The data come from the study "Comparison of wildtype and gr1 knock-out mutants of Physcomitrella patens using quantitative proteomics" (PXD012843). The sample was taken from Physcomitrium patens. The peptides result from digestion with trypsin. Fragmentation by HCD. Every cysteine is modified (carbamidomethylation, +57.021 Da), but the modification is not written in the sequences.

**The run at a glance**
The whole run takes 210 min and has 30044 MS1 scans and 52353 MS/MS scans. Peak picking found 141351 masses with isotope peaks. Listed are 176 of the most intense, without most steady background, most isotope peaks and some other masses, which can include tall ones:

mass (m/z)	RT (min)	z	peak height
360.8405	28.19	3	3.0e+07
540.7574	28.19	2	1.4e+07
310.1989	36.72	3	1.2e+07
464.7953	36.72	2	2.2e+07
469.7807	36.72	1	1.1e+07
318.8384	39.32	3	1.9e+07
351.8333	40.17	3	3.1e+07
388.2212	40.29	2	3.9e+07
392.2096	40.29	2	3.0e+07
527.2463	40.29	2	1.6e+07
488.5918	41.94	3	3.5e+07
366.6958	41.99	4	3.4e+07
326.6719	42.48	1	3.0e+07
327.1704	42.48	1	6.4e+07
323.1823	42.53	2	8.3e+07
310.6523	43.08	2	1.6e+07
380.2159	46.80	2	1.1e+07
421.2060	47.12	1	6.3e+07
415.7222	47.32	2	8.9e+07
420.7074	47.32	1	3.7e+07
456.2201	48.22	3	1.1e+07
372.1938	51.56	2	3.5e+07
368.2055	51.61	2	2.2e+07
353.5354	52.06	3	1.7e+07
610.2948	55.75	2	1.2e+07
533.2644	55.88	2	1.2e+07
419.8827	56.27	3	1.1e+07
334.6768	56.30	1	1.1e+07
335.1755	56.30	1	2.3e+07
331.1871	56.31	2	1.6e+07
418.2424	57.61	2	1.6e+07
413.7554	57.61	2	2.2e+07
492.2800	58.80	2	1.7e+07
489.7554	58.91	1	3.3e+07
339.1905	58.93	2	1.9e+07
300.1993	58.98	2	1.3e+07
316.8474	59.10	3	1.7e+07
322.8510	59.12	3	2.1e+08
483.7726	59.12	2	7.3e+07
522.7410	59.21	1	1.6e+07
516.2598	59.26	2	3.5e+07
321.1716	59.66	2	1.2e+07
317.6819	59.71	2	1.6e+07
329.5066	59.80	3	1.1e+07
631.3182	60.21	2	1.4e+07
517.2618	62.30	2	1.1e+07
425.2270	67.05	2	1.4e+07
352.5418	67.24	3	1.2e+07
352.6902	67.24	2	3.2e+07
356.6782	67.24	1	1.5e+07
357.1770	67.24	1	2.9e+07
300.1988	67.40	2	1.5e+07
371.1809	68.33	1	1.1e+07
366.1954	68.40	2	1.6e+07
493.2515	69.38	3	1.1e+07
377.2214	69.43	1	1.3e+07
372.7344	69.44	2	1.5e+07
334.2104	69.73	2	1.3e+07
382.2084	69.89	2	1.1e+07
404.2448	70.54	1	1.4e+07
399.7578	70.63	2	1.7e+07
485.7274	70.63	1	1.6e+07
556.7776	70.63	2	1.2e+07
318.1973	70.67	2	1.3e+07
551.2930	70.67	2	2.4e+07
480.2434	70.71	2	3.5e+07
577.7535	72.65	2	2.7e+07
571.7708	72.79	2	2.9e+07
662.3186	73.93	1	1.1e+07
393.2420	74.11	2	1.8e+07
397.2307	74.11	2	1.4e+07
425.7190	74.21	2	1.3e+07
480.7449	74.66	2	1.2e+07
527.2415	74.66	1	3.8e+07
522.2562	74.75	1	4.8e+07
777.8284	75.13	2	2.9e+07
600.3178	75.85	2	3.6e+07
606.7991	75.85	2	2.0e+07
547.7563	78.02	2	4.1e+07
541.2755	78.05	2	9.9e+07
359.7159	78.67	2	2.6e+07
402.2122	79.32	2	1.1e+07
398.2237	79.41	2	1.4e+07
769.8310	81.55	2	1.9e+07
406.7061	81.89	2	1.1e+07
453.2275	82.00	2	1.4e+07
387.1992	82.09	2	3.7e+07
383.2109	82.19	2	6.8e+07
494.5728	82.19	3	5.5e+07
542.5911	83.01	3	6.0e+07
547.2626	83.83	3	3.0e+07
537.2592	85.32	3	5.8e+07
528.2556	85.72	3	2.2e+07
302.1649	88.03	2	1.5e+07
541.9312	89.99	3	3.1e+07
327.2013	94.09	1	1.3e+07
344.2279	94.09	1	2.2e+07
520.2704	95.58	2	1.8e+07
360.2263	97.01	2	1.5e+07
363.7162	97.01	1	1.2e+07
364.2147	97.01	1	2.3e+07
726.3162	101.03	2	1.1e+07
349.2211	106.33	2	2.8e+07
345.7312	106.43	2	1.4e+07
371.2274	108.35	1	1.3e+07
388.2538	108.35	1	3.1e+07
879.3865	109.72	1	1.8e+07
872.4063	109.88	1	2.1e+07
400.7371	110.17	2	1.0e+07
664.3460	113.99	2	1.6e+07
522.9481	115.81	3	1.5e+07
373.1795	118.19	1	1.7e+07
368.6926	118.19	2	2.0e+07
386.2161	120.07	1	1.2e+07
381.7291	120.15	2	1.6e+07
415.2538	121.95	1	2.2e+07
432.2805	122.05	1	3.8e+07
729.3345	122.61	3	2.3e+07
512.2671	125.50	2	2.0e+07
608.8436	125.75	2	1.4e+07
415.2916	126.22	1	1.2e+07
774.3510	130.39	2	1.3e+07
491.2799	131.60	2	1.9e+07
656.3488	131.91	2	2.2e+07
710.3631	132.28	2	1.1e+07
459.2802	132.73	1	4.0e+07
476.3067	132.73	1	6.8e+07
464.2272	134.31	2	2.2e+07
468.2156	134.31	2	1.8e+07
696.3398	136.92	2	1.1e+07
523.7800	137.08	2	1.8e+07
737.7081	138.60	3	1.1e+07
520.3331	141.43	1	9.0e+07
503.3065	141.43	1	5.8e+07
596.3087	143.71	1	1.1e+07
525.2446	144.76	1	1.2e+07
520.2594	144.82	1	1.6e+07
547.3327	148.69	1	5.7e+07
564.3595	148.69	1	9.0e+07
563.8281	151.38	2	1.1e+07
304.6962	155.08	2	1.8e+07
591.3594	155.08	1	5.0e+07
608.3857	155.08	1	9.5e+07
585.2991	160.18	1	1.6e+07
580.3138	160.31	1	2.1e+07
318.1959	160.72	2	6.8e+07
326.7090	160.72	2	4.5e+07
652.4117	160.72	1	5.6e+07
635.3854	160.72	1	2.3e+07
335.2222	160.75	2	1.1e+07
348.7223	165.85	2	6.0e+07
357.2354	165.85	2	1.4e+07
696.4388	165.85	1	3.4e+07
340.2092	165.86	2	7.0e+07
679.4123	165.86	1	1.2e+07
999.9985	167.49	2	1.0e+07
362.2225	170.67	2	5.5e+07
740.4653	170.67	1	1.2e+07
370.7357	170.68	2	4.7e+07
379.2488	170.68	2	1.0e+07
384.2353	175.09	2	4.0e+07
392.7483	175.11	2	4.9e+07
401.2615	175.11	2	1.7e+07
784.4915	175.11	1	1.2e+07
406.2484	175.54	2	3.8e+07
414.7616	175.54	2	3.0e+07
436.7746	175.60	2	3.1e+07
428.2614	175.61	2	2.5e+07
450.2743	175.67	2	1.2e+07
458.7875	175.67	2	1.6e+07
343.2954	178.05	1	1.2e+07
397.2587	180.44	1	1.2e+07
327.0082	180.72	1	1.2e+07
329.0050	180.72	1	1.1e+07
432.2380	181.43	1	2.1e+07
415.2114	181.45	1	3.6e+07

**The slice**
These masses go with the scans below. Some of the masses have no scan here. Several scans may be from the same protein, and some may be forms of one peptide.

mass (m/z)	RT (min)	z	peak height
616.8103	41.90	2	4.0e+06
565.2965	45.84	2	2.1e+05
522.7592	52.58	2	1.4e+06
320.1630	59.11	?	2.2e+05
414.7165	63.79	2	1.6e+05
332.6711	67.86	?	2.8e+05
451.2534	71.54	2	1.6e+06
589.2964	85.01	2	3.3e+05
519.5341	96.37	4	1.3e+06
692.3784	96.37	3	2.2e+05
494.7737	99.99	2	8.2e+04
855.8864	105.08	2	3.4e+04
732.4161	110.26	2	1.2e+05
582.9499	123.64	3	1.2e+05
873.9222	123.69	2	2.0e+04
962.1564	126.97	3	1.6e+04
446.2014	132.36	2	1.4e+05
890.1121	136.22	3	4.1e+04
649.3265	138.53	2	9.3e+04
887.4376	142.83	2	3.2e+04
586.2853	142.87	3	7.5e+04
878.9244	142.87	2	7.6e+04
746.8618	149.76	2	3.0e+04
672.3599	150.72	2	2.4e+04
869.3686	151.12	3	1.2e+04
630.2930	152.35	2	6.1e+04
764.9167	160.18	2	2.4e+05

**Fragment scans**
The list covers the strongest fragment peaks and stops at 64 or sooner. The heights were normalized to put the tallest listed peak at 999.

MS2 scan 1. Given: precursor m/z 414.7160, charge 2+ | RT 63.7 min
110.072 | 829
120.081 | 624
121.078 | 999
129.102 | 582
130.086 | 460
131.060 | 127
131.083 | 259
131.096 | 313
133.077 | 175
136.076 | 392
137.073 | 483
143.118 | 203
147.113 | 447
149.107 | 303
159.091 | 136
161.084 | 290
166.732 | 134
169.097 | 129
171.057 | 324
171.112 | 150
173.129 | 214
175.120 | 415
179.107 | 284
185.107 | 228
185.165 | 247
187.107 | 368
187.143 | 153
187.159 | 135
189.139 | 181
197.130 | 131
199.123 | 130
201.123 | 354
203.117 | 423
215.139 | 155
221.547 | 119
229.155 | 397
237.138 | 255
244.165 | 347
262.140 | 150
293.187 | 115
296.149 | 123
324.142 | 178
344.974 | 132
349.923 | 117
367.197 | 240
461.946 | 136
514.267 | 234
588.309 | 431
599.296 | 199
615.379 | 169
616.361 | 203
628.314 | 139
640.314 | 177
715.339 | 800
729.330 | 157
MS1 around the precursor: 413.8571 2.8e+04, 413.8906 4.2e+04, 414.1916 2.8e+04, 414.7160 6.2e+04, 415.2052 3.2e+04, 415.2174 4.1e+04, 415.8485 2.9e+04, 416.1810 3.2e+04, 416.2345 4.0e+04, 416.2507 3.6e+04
Fragment ions: 120.081 [imm(F)], 129.102 [y1-H2O], 130.086 [y1-NH3], 136.076 [imm(Y)], 147.113 [y1], 173.129 [a2], 201.123 [b2], 367.197 [y3], 514.267 [y4], 628.314 [y5], 715.339 [y6]
Peptide: ISNFGYK
Reliability: very likely, 90%
From: LysM domain-containing protein (LOC112295297, A0A7I4D542)

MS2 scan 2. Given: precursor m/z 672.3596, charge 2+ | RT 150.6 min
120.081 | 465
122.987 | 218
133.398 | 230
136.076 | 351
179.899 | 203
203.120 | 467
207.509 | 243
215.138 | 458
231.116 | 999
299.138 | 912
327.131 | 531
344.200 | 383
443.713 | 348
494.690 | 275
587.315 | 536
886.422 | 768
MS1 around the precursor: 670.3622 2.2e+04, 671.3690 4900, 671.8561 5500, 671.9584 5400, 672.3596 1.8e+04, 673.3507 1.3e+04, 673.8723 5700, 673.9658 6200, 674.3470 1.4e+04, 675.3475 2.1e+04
Fragment ions: 203.120 [a2], 231.116 [b2], 344.200 [b3], 443.713 [y8²⁺], 587.315 [y5], 886.422 [y8]
Peptide: VMLLPSDPLDSR picked at isotope +1
Reliability: very likely, 85%
From: Prokaryotic-type class I peptide chain release factors domain-containing protein (LOC112284259, A0A2K1K9P4)

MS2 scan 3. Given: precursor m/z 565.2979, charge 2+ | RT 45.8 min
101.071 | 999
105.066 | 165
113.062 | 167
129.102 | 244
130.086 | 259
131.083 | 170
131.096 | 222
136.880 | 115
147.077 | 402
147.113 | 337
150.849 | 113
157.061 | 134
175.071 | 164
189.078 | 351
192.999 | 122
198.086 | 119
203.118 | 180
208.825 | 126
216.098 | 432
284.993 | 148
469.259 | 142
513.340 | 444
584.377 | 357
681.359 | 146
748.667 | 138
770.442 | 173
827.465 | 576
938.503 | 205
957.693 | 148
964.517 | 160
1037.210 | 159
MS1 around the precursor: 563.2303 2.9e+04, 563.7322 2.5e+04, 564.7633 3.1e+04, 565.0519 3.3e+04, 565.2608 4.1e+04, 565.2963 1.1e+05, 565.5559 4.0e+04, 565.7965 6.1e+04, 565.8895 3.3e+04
Fragment ions: 101.071 [imm(Q)], 129.102 [y1-H2O], 130.086 [y1-NH3], 147.077 [a2], 147.113 [y1], 157.061 [b2-H2O], 175.071 [b2], 198.086 [int(SQ-H2O)], 216.098 [int(SQ)], 469.259 [y10-H2O²⁺], 513.340 [y5], 584.377 [y6], 770.442 [y8], 827.465 [y9], 938.503 [y10-NH3]
Peptide: SSQGGEAPVAVK
Reliability: near certain, 99%
From: coproporphyrinogen oxidase (LOC112275085, A9RJD1)

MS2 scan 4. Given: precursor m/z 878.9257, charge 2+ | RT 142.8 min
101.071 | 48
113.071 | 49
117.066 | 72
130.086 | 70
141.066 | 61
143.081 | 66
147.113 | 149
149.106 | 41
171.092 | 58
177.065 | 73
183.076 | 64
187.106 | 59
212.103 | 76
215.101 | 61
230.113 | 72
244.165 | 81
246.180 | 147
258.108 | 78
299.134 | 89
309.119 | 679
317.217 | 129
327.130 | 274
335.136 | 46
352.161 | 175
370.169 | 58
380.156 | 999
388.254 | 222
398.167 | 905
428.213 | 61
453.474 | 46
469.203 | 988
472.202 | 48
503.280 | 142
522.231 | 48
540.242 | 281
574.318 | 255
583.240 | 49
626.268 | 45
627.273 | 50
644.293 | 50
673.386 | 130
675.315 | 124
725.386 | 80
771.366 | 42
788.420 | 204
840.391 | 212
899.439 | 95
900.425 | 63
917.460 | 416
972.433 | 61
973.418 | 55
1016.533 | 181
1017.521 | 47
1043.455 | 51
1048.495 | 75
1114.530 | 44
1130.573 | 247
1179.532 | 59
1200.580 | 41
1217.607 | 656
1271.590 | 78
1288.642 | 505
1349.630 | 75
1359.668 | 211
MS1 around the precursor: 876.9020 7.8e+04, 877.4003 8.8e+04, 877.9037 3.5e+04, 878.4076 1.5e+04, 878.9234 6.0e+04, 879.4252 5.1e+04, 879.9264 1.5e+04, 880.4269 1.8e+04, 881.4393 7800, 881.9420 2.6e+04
Fragment ions: 101.071 [imm(Q)], 130.086 [y1-NH3], 143.081 [int(AA)], 147.113 [y1], 183.076 [b2], 187.106 [int(DV-CO)], 212.103 [a3], 215.101 [int(DV)], 230.113 [int(SAA)], 246.180 [y2], 258.108 [int(ADA)], 299.134 [a4], 309.119 [b4-H2O], 317.217 [y3], 327.130 [b4], 370.169 [a5], 380.156 [b5-H2O], 388.254 [y4], 398.167 [b5], 469.203 [b6], 503.280 [y5], 522.231 [b7-H2O], 540.242 [b7], 574.318 [y6], 627.273 [b8], 673.386 [y7], 788.420 [y8], 840.391 [b10], 899.439 [y9-H2O], 900.425 [y9-NH3], 917.460 [y9], 1016.533 [y10], 1130.573 [y11], 1200.580 [y12-NH3], 1217.607 [y12], 1271.590 [y13-NH3], 1288.642 [y13], 1359.668 [y14]
Peptide: [Gln->pyro-Glu]-QAGSAAASNVEDVADAAVK
Reliability: near certain, 99%
From: Uncharacterized protein (LOC112272658, A0A2K1IX92)

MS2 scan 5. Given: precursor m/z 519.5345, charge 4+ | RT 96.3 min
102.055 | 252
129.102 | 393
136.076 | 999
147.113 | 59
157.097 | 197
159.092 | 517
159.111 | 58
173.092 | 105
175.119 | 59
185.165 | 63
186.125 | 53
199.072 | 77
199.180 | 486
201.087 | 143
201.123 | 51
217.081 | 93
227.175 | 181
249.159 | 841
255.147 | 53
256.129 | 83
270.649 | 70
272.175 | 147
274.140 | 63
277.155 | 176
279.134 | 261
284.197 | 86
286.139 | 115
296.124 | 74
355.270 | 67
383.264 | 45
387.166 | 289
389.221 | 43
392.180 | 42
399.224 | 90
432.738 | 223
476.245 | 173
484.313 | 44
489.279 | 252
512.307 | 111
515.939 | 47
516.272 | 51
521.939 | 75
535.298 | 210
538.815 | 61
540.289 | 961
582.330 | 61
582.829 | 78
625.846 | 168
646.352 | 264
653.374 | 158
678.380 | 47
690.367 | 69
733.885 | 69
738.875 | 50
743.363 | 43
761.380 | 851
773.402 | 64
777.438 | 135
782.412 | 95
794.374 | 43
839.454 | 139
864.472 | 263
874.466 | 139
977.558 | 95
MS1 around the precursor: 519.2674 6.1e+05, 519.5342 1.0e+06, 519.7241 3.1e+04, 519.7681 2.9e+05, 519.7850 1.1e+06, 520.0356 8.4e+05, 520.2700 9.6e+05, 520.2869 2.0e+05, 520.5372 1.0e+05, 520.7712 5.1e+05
Fragment ions: 102.055 [imm(E)], 129.102 [y1-H2O], 147.113 [y1], 199.180 [a2], 227.175 [b2], 256.129 [int(SSV-H2O)], 274.140 [int(SSV)], 284.197 [b3], 286.139 [int(GVE)], 355.270 [a4], 383.264 [b4], 389.221 [y8²⁺], 399.224 [int(IGVE)], 432.738 [y9²⁺], 484.313 [a5], 489.279 [y10²⁺], 512.307 [b5], 521.939 [y16³⁺], 535.298 [y5], 538.815 [y11²⁺], 582.330 [y12²⁺], 582.829 [y12²⁺ 13C], 625.846 [y13²⁺], 678.380 [b7-H2O], 690.367 [y14²⁺], 733.885 [y15²⁺], 773.402 [y16-H2O²⁺], 777.438 [y8], 782.412 [y16²⁺], 864.472 [y9], 977.558 [y10]
Peptide: IIGVEPSESSVLSGGKPGPHK
Reliability: near certain, 99%
From: Cysteine synthase (LOC112295490, A0A2K1IZX4)

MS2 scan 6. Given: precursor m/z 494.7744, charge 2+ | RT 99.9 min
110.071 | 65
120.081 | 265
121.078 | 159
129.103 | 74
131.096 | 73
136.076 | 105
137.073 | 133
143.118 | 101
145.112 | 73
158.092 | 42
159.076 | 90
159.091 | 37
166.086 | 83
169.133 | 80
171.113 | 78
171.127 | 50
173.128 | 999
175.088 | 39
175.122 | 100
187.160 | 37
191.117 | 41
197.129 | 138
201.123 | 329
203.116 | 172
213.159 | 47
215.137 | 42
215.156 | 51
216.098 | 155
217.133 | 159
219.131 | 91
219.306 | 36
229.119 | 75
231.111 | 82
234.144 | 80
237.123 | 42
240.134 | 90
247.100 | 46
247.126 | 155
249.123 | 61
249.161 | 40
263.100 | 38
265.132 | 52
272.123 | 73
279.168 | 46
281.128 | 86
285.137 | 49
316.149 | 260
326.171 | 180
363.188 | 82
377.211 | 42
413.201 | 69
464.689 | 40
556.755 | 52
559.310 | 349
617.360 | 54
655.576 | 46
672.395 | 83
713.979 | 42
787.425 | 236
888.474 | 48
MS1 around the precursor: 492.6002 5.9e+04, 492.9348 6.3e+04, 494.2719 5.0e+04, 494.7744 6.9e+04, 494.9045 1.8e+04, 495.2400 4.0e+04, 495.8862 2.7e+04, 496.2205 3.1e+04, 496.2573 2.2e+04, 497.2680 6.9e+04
Fragment ions: 129.103 [y1-H2O], 173.128 [a2], 201.123 [b2], 234.144 [y2], 316.149 [b3], 326.171 [int(DLP)], 363.188 [y3], 559.310 [y5], 672.395 [y6], 787.425 [y7]
Peptide: SLDLPVESK picked at isotope +1
Reliability: near certain, 98%
From: Riboflavin biosynthesis protein PYRD, chloroplastic (LOC112284209, A0A7I4EGV4)

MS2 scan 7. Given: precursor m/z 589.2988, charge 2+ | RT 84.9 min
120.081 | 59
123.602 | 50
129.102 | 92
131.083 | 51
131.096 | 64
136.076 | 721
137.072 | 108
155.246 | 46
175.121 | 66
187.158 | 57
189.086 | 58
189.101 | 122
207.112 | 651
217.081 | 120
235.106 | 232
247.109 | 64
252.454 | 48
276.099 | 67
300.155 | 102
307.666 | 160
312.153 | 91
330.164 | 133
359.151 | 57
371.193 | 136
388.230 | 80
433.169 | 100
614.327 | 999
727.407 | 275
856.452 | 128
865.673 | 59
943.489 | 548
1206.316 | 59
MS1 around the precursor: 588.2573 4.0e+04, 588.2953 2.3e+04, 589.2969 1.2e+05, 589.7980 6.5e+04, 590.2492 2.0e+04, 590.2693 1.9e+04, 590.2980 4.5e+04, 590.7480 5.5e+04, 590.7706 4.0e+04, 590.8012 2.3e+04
Fragment ions: 136.076 [imm(Y)], 175.121 [y1], 189.086 [int(SE-CO)], 207.112 [a2], 217.081 [int(SE)], 235.106 [b2], 307.666 [y5²⁺], 312.153 [int(SEL-H2O)], 330.164 [int(SEL)], 388.230 [y3], 433.169 [b4-H2O], 614.327 [y5], 727.407 [y6], 856.452 [y7], 943.489 [y8]
Peptide: AYSELPENVR
Reliability: near certain, 99%
From: Eukaryotic translation initiation factor 4C (LOC112290481, A9RER3)

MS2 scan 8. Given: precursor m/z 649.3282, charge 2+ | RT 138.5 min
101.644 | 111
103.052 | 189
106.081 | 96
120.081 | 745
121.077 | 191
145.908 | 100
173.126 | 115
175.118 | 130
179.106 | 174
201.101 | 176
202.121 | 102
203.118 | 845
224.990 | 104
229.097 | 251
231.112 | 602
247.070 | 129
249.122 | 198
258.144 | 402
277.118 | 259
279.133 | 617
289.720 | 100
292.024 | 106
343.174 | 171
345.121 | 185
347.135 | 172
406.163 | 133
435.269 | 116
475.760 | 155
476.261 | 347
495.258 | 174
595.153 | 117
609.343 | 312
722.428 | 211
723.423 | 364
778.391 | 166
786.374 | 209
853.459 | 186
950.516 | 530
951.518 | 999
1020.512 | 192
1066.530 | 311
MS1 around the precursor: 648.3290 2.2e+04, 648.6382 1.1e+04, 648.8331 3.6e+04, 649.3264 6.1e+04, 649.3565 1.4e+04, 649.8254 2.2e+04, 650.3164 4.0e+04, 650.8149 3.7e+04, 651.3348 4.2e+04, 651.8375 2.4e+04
Fragment ions: nothing assigned
Peptide: none found

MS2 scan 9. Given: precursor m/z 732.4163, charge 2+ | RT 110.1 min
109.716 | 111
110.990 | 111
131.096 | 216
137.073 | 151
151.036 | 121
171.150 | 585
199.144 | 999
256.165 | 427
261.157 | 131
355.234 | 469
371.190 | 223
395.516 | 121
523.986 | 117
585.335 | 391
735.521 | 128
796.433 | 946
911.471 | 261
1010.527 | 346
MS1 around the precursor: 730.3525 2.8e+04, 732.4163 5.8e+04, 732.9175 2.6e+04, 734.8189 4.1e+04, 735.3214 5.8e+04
Fragment ions: 171.150 [a2], 199.144 [b2], 256.165 [int(VVG)], 261.157 [y3], 355.234 [b4], 371.190 [int(GVVD)], 585.335 [y6], 796.433 [y8], 1010.527 [y10]
Peptide: VVVGVVDPNPQVGGK
Reliability: near certain, 98%
From: Riboflavin biosynthesis protein PYRD, chloroplastic (LOC112284209, A0A7I4EGV4)

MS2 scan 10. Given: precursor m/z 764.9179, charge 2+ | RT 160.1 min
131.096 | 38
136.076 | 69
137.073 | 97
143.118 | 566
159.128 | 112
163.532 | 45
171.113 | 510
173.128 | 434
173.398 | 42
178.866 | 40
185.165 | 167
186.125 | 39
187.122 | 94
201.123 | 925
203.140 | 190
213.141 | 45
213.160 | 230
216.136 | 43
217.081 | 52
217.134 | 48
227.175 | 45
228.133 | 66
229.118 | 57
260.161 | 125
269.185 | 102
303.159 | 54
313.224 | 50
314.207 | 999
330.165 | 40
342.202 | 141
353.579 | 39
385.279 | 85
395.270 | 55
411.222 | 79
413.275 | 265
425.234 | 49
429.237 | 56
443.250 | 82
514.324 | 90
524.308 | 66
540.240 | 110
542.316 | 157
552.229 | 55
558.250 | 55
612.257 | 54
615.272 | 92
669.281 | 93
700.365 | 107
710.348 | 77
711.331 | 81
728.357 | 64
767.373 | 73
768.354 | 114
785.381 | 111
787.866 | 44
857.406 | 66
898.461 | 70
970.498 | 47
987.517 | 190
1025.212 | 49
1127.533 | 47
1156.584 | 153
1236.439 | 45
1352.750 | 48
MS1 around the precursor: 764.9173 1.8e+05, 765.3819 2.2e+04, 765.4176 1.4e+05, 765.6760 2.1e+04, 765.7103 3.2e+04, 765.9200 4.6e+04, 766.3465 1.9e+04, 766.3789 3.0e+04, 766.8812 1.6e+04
Fragment ions: 143.118 [int(GI-CO)], 171.113 [int(GI)], 173.128 [a2], 185.165 [int(LV-CO)], 201.123 [b2], 203.140 [y2], 213.160 [int(LV)], 227.175 [int(IL)], 228.133 [int(GIG)], 229.118 [int(VE)], 260.161 [y3], 314.207 [b3], 342.202 [int(LVE)], 385.279 [a4], 395.270 [b4-H2O], 413.275 [b4], 514.324 [a5], 524.308 [b5-H2O], 542.316 [b5], 558.250 [int(PTSGNT)], 987.517 [y11], 1156.584 [b12]
Peptide: SILVEPTSGNTGIGLA
Reliability: very likely, 90%
From: Cysteine synthase (LOC112295490, A0A2K1IZX4)

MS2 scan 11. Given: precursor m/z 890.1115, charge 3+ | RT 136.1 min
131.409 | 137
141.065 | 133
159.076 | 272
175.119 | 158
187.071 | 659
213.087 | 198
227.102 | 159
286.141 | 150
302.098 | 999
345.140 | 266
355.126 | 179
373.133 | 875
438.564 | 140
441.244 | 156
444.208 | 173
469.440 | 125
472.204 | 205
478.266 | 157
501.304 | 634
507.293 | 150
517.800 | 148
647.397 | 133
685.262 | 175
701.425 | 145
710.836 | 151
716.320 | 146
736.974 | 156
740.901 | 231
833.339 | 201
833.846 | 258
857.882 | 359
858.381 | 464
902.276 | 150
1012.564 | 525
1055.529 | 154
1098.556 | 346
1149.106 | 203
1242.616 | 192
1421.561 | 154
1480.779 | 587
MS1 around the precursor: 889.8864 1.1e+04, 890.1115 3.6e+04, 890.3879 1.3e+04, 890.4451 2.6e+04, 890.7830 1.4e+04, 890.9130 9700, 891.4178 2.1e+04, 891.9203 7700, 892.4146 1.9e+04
Fragment ions: 159.076 [a2], 187.071 [b2], 213.087 [int(PD)], 227.102 [int(PE)], 286.141 [int(DAV)], 302.098 [b3], 345.140 [a4], 355.126 [b4-H2O], 373.133 [b4], 444.208 [a5], 472.204 [b5], 501.304 [y4], 701.425 [y6], 740.901 [y14²⁺], 1012.564 [y9], 1098.556 [y21²⁺], 1480.779 [y14]
Peptide: ADDAVSDANTNLPNGSLPDVSLPEKK picked at isotope +1
Reliability: very likely, 90%
From: Uncharacterized protein (LOC112272658, A0A2K1IX92)

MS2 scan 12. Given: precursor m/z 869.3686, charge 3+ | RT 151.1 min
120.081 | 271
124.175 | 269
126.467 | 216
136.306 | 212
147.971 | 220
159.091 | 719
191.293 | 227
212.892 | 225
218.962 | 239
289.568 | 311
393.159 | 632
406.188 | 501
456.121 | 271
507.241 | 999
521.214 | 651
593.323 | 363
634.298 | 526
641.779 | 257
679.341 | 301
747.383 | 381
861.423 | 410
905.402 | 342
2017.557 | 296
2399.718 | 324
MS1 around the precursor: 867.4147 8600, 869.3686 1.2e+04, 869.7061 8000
Fragment ions: 159.091 [imm(W)], 406.188 [y3], 521.214 [y4], 634.298 [y5], 747.383 [y6], 861.423 [y7]
Peptide: WEYDHAPEEGSEEWNLLDACR
Reliability: very likely, 90%
From: coproporphyrinogen oxidase (LOC112275085, A9RJD1)

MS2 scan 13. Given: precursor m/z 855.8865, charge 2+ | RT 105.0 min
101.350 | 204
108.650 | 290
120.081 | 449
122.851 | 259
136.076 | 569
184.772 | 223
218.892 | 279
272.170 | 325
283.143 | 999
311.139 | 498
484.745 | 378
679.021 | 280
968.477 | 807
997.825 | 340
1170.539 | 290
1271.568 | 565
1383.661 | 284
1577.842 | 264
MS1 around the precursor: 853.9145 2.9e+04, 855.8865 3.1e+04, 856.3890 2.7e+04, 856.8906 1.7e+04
Fragment ions: 120.081 [imm(F)], 136.076 [imm(Y)], 272.170 [y2], 283.143 [a2], 311.139 [b2], 484.745 [y9²⁺], 968.477 [y9], 1170.539 [y11], 1271.568 [y12]
Peptide: YFETDSPQDVEGAPR
Reliability: very likely, 90%
From: a variant or close relative of coproporphyrinogen oxidase (LOC112275085, A9RJD1)

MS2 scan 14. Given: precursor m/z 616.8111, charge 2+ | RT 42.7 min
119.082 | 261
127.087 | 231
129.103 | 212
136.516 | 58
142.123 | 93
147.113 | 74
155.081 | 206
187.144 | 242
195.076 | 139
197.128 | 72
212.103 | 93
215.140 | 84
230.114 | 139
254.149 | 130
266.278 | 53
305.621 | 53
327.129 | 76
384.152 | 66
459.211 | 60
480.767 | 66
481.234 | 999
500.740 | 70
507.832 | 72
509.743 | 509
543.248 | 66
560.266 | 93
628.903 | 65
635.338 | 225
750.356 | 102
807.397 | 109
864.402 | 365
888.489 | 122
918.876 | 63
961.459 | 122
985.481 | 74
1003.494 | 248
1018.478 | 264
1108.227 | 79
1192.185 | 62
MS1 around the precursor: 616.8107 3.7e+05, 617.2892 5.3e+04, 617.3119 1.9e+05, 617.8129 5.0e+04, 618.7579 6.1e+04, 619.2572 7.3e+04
Fragment ions: 127.087 [int(GP-CO)], 129.103 [y1-H2O], 147.113 [y1], 155.081 [int(GP)], 187.144 [a2], 197.128 [b2-H2O], 212.103 [int(GPG)], 215.140 [b2], 254.149 [b3-H2O], 327.129 [int(PGGD)], 384.152 [int(PGGDG)], 481.234 [y11²⁺], 500.740 [y12-H2O²⁺], 509.743 [y12²⁺], 560.266 [y13²⁺], 635.338 [y7], 750.356 [y8], 864.402 [y10], 961.459 [y11], 1018.478 [y12]
Peptide: LTGPGGDGASTTAK
Reliability: near certain, 99%
From: Uncharacterized protein (LOC112272658, A0A2K1IX92)

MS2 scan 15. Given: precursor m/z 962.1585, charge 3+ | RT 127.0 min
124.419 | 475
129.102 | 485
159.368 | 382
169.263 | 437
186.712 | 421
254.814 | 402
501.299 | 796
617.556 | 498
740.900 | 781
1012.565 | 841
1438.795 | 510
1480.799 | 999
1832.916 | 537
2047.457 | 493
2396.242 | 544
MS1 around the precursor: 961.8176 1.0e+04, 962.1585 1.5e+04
Fragment ions: 129.102 [y1-H2O], 501.299 [y4], 740.900 [y14²⁺], 1012.565 [y9], 1480.799 [y14]
Peptide: SKADDAVSDANTNLPNGSLPDVSLPEKK picked at isotope +2
Reliability: toss-up, 55%
From: Uncharacterized protein (LOC112272658, A0A2K1IX92), if the peptide is right

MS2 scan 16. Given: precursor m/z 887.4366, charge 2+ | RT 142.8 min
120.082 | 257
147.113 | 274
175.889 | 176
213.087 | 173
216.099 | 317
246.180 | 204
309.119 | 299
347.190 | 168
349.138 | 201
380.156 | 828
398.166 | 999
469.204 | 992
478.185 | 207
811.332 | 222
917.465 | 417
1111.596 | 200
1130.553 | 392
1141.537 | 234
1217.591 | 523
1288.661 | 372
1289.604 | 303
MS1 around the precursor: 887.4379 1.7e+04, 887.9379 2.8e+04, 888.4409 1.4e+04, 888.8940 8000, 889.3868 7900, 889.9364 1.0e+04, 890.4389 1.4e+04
Relative to scan 4, this peptide measures about 17.02 Da heavier. The peaks in common include scan 4's y1, y2, y9, y11, y12 and y13.
Fragment ions: 147.113 [y1], 216.099 [int(AGS)], 246.180 [y2], 398.166 [b5-NH3], 469.204 [b6-NH3], 917.465 [y9], 1130.553 [y11], 1217.591 [y12], 1288.661 [y13]
Peptide: QAGSAAASNVEDVADAAVK
Reliability: very likely, 90%
From: Uncharacterized protein (LOC112272658, A0A2K1IX92)

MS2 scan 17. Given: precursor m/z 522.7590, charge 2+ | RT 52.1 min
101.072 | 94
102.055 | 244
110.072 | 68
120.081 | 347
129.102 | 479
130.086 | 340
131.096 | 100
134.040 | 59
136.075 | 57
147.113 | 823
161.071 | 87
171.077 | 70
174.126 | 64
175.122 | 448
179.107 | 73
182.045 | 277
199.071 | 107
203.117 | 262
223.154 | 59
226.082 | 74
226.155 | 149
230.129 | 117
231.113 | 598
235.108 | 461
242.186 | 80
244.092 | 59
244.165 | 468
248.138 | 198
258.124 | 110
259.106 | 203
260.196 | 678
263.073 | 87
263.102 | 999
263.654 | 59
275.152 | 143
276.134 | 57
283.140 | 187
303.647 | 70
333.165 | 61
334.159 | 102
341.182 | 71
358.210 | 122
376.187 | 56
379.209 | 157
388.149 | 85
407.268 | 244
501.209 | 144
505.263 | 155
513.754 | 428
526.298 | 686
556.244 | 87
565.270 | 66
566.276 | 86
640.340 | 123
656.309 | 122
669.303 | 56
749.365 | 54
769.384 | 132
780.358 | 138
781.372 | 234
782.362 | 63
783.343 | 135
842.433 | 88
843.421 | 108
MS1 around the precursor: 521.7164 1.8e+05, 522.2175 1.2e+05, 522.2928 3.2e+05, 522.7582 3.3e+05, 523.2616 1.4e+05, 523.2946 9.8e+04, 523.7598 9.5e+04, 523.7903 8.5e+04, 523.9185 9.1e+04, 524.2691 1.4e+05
Fragment ions: 101.072 [a1], 102.055 [imm(E)], 120.081 [imm(F)], 129.102 [y1-H2O], 130.086 [y1-NH3], 147.113 [y1], 226.155 [y2-H2O], 244.165 [y2], 248.138 [a2], 258.124 [b2-H2O], 259.106 [b2-NH3], 263.654 [y5²⁺], 276.134 [b2], 283.140 [int(NPA)], 341.182 [y3-NH3], 358.210 [y3], 376.187 [y7-H2O²⁺], 388.149 [b3-NH3], 501.209 [b4-H2O], 513.754 [p-H2O²⁺], 526.298 [y5], 640.340 [y6], 669.303 [b6-H2O], 769.384 [y7], 783.343 [b7-H2O]
Peptide: QFENPANPK
Reliability: near certain, 99%
From: Cysteine synthase (LOC112295490, A0A2K1IZX4)

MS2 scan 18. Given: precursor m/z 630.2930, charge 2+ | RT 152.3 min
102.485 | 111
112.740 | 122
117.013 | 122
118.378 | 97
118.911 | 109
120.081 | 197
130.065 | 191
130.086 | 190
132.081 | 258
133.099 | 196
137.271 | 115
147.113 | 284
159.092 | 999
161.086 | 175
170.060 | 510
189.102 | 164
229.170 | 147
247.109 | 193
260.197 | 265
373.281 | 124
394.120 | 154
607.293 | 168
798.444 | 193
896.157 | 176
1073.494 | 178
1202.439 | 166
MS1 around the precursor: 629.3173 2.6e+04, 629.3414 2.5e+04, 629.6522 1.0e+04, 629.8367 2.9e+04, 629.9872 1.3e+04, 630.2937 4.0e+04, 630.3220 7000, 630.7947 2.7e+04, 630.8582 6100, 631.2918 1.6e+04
Fragment ions: 120.081 [imm(F)], 130.086 [y1-NH3], 147.113 [y1], 159.092 [imm(W)], 260.197 [y2], 373.281 [y3], 798.444 [y6], 1073.494 [y8]
Peptide: WCDDYFLIK
Reliability: near certain, 99%
From: coproporphyrinogen oxidase (LOC112275085, A9RJD1)

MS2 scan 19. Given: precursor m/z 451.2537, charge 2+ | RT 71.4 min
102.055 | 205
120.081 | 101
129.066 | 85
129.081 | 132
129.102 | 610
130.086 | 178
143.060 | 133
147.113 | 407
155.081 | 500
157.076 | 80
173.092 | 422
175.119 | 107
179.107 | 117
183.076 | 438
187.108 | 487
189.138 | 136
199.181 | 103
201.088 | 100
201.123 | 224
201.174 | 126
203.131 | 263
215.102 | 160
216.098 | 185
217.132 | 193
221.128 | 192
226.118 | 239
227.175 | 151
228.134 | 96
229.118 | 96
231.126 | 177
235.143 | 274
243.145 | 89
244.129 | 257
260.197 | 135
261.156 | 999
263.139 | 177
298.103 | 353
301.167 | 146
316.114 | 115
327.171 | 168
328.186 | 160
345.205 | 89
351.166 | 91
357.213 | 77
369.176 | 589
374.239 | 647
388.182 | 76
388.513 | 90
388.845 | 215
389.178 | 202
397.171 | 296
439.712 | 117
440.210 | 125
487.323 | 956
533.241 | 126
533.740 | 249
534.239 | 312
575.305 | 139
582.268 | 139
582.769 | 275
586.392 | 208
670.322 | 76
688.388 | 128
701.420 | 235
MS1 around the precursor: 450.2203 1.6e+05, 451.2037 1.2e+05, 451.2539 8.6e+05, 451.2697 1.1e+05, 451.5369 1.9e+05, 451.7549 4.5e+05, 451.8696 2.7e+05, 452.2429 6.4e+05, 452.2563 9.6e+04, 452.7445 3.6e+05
Fragment ions: 102.055 [a1], 129.102 [y1-H2O], 130.086 [y1-NH3], 147.113 [y1], 173.092 [a2], 183.076 [b2-H2O], 201.088 [b2], 243.145 [y2-H2O], 244.129 [y2-NH3], 261.156 [y2], 298.103 [b3-H2O], 316.114 [b3], 328.186 [int(DVL)], 357.213 [y3-NH3], 374.239 [y3], 397.171 [b4-H2O], 487.323 [y4], 586.392 [y5], 701.420 [y6]
Peptide: EADVLLNK
Reliability: near certain, 99%
From: Uncharacterized protein (LOC112272658, A0A2K1IX92)

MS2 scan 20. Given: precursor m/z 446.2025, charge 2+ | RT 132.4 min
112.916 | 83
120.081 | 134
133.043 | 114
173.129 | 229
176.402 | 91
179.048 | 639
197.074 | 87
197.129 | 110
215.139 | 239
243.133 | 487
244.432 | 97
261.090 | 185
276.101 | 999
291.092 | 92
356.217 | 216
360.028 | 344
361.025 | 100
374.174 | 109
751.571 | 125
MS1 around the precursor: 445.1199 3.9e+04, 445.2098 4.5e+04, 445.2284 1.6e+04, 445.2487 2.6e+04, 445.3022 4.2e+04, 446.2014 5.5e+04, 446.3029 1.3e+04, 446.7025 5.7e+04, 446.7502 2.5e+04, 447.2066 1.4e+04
Fragment ions: 133.043 [imm(C(cam))], 179.048 [y1], 215.139 [a2], 243.133 [b2], 261.090 [int(ME)], 276.101 [y2], 356.217 [b3], 374.174 [int(EIM)]
Peptide: LEIMEPC
Reliability: very likely, 95%
From: Cysteine synthase (LOC112295490, A0A2K1IZX4)

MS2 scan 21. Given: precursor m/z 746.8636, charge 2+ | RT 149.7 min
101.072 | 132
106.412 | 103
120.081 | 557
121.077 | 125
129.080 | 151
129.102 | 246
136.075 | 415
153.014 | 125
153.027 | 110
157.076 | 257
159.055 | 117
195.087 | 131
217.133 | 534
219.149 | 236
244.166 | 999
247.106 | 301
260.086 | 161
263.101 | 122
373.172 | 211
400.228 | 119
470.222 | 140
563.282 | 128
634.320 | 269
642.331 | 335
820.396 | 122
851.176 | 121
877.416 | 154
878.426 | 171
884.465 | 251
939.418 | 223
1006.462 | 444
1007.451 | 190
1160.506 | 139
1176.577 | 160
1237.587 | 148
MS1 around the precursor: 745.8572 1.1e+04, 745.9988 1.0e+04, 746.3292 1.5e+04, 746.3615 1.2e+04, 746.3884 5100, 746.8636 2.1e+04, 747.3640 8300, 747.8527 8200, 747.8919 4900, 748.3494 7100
Fragment ions: 120.081 [imm(F)], 129.102 [y1-H2O], 244.166 [y2], 260.086 [int(SDG)], 373.172 [b4], 563.282 [y5], 634.320 [y6], 820.396 [y7], 877.416 [y8], 878.426 [y8 13C], 1006.462 [y9], 1176.577 [y11]
Peptide: LSDGIEGWAGFDPK picked at isotope +1
Reliability: near certain, 99%
From: Cytochrome P450 (LOC112281394, A9ST64)

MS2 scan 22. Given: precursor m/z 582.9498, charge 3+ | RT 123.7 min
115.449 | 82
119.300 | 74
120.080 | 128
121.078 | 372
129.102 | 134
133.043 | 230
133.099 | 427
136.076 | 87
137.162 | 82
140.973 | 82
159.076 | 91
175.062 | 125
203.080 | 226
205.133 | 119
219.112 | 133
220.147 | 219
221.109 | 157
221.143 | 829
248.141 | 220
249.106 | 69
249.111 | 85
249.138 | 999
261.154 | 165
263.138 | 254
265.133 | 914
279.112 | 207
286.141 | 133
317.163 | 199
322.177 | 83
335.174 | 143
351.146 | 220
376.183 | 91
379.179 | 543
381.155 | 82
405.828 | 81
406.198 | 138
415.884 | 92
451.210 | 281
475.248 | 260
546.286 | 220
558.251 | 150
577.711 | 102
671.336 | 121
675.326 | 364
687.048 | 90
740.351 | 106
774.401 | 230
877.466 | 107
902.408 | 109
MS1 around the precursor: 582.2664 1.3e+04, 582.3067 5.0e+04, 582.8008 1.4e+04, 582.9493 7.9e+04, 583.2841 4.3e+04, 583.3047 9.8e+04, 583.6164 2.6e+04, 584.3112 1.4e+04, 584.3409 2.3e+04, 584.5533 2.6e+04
Fragment ions: 129.102 [y1-H2O], 133.043 [imm(C(cam))], 261.154 [y3], 265.133 [y6-NH3²⁺], 286.141 [int(AVD)], 376.183 [y4], 475.248 [y5], 546.286 [y6], 558.251 [b5], 671.336 [b6], 675.326 [y7], 774.401 [y8], 902.408 [b8]
Peptide: KAQDDICAAVEAVDGGK
Reliability: near certain, 99%
From: coproporphyrinogen oxidase (LOC112275085, A9RJD1)

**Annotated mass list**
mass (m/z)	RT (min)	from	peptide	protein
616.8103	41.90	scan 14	LTGPGGDGASTTAK	Uncharacterized protein (A0A2K1IX92)
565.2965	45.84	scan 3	SSQGGEAPVAVK	coproporphyrinogen oxidase (A9RJD1)
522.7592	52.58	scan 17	QFENPANPK	Cysteine synthase (A0A2K1IZX4)
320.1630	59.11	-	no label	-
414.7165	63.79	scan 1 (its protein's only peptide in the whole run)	ISNFGYK	LysM domain-containing protein (A0A7I4D542) (rests on one peptide)
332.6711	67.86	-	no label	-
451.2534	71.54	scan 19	EADVLLNK	Uncharacterized protein (A0A2K1IX92)
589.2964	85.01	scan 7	AYSELPENVR	Eukaryotic translation initiation factor 4C (A9RER3)
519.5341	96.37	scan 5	IIGVEPSESSVLSGGKPGPHK	Cysteine synthase (A0A2K1IZX4)
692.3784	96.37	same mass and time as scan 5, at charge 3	IIGVEPSESSVLSGGKPGPHK	Cysteine synthase (A0A2K1IZX4)
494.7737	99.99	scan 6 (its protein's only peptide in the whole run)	SLDLPVESK picked at isotope +1	Riboflavin biosynthesis protein PYRD, chloroplastic (A0A7I4EGV4) (rests on one peptide)
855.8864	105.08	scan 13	YFETDSPQDVEGAPR	a variant or close relative of coproporphyrinogen oxidase (A9RJD1)
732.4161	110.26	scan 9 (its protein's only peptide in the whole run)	VVVGVVDPNPQVGGK	Riboflavin biosynthesis protein PYRD, chloroplastic (A0A7I4EGV4) (rests on one peptide)
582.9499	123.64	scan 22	KAQDDICAAVEAVDGGK	coproporphyrinogen oxidase (A9RJD1)
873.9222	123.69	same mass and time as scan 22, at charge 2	KAQDDICAAVEAVDGGK	coproporphyrinogen oxidase (A9RJD1)
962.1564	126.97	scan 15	SKADDAVSDANTNLPNGSLPDVSLPEKK picked at isotope +2 (uncertain)	Uncharacterized protein (A0A2K1IX92), if the peptide is right
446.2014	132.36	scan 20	LEIMEPC	Cysteine synthase (A0A2K1IZX4)
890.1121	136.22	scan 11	ADDAVSDANTNLPNGSLPDVSLPEKK picked at isotope +1	Uncharacterized protein (A0A2K1IX92)
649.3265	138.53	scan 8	no label	-
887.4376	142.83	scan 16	QAGSAAASNVEDVADAAVK	Uncharacterized protein (A0A2K1IX92)
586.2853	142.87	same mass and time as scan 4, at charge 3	[Gln->pyro-Glu]-QAGSAAASNVEDVADAAVK	Uncharacterized protein (A0A2K1IX92)
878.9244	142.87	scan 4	[Gln->pyro-Glu]-QAGSAAASNVEDVADAAVK	Uncharacterized protein (A0A2K1IX92)
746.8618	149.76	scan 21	LSDGIEGWAGFDPK picked at isotope +1	Cytochrome P450 (A9ST64)
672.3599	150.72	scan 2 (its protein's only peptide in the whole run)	VMLLPSDPLDSR picked at isotope +1	Prokaryotic-type class I peptide chain release factors domain-containing protein (A0A2K1K9P4) (rests on one peptide)
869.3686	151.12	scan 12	WEYDHAPEEGSEEWNLLDACR	coproporphyrinogen oxidase (A9RJD1)
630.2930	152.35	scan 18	WCDDYFLIK	coproporphyrinogen oxidase (A9RJD1)
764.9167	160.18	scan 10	SILVEPTSGNTGIGLA	Cysteine synthase (A0A2K1IZX4)

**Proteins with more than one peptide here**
- Scans 3, 12, 13, 18 and 22: 5 peptides of coproporphyrinogen oxidase (LOC112275085, A9RJD1) or of its close relatives.
- Scans 4, 11, 14, 16 and 19: 4 peptides of Uncharacterized protein (LOC112272658, A0A2K1IX92). These scans cover residues 93-114, 140-158 and 248-273 of its 278 residues. Scan 15 may belong here too.
- Scans 5, 10, 17 and 20: 4 peptides of Cysteine synthase (LOC112295490, A0A2K1IZX4). These scans cover residues 109-115, 141-156, 220-228 and 275-295 of its 395 residues.
- Scans 6 and 9: 2 peptides of Riboflavin biosynthesis protein PYRD, chloroplastic (LOC112284209, A0A7I4EGV4). These scans cover residues 250-264 and 370-378 of its 522 residues.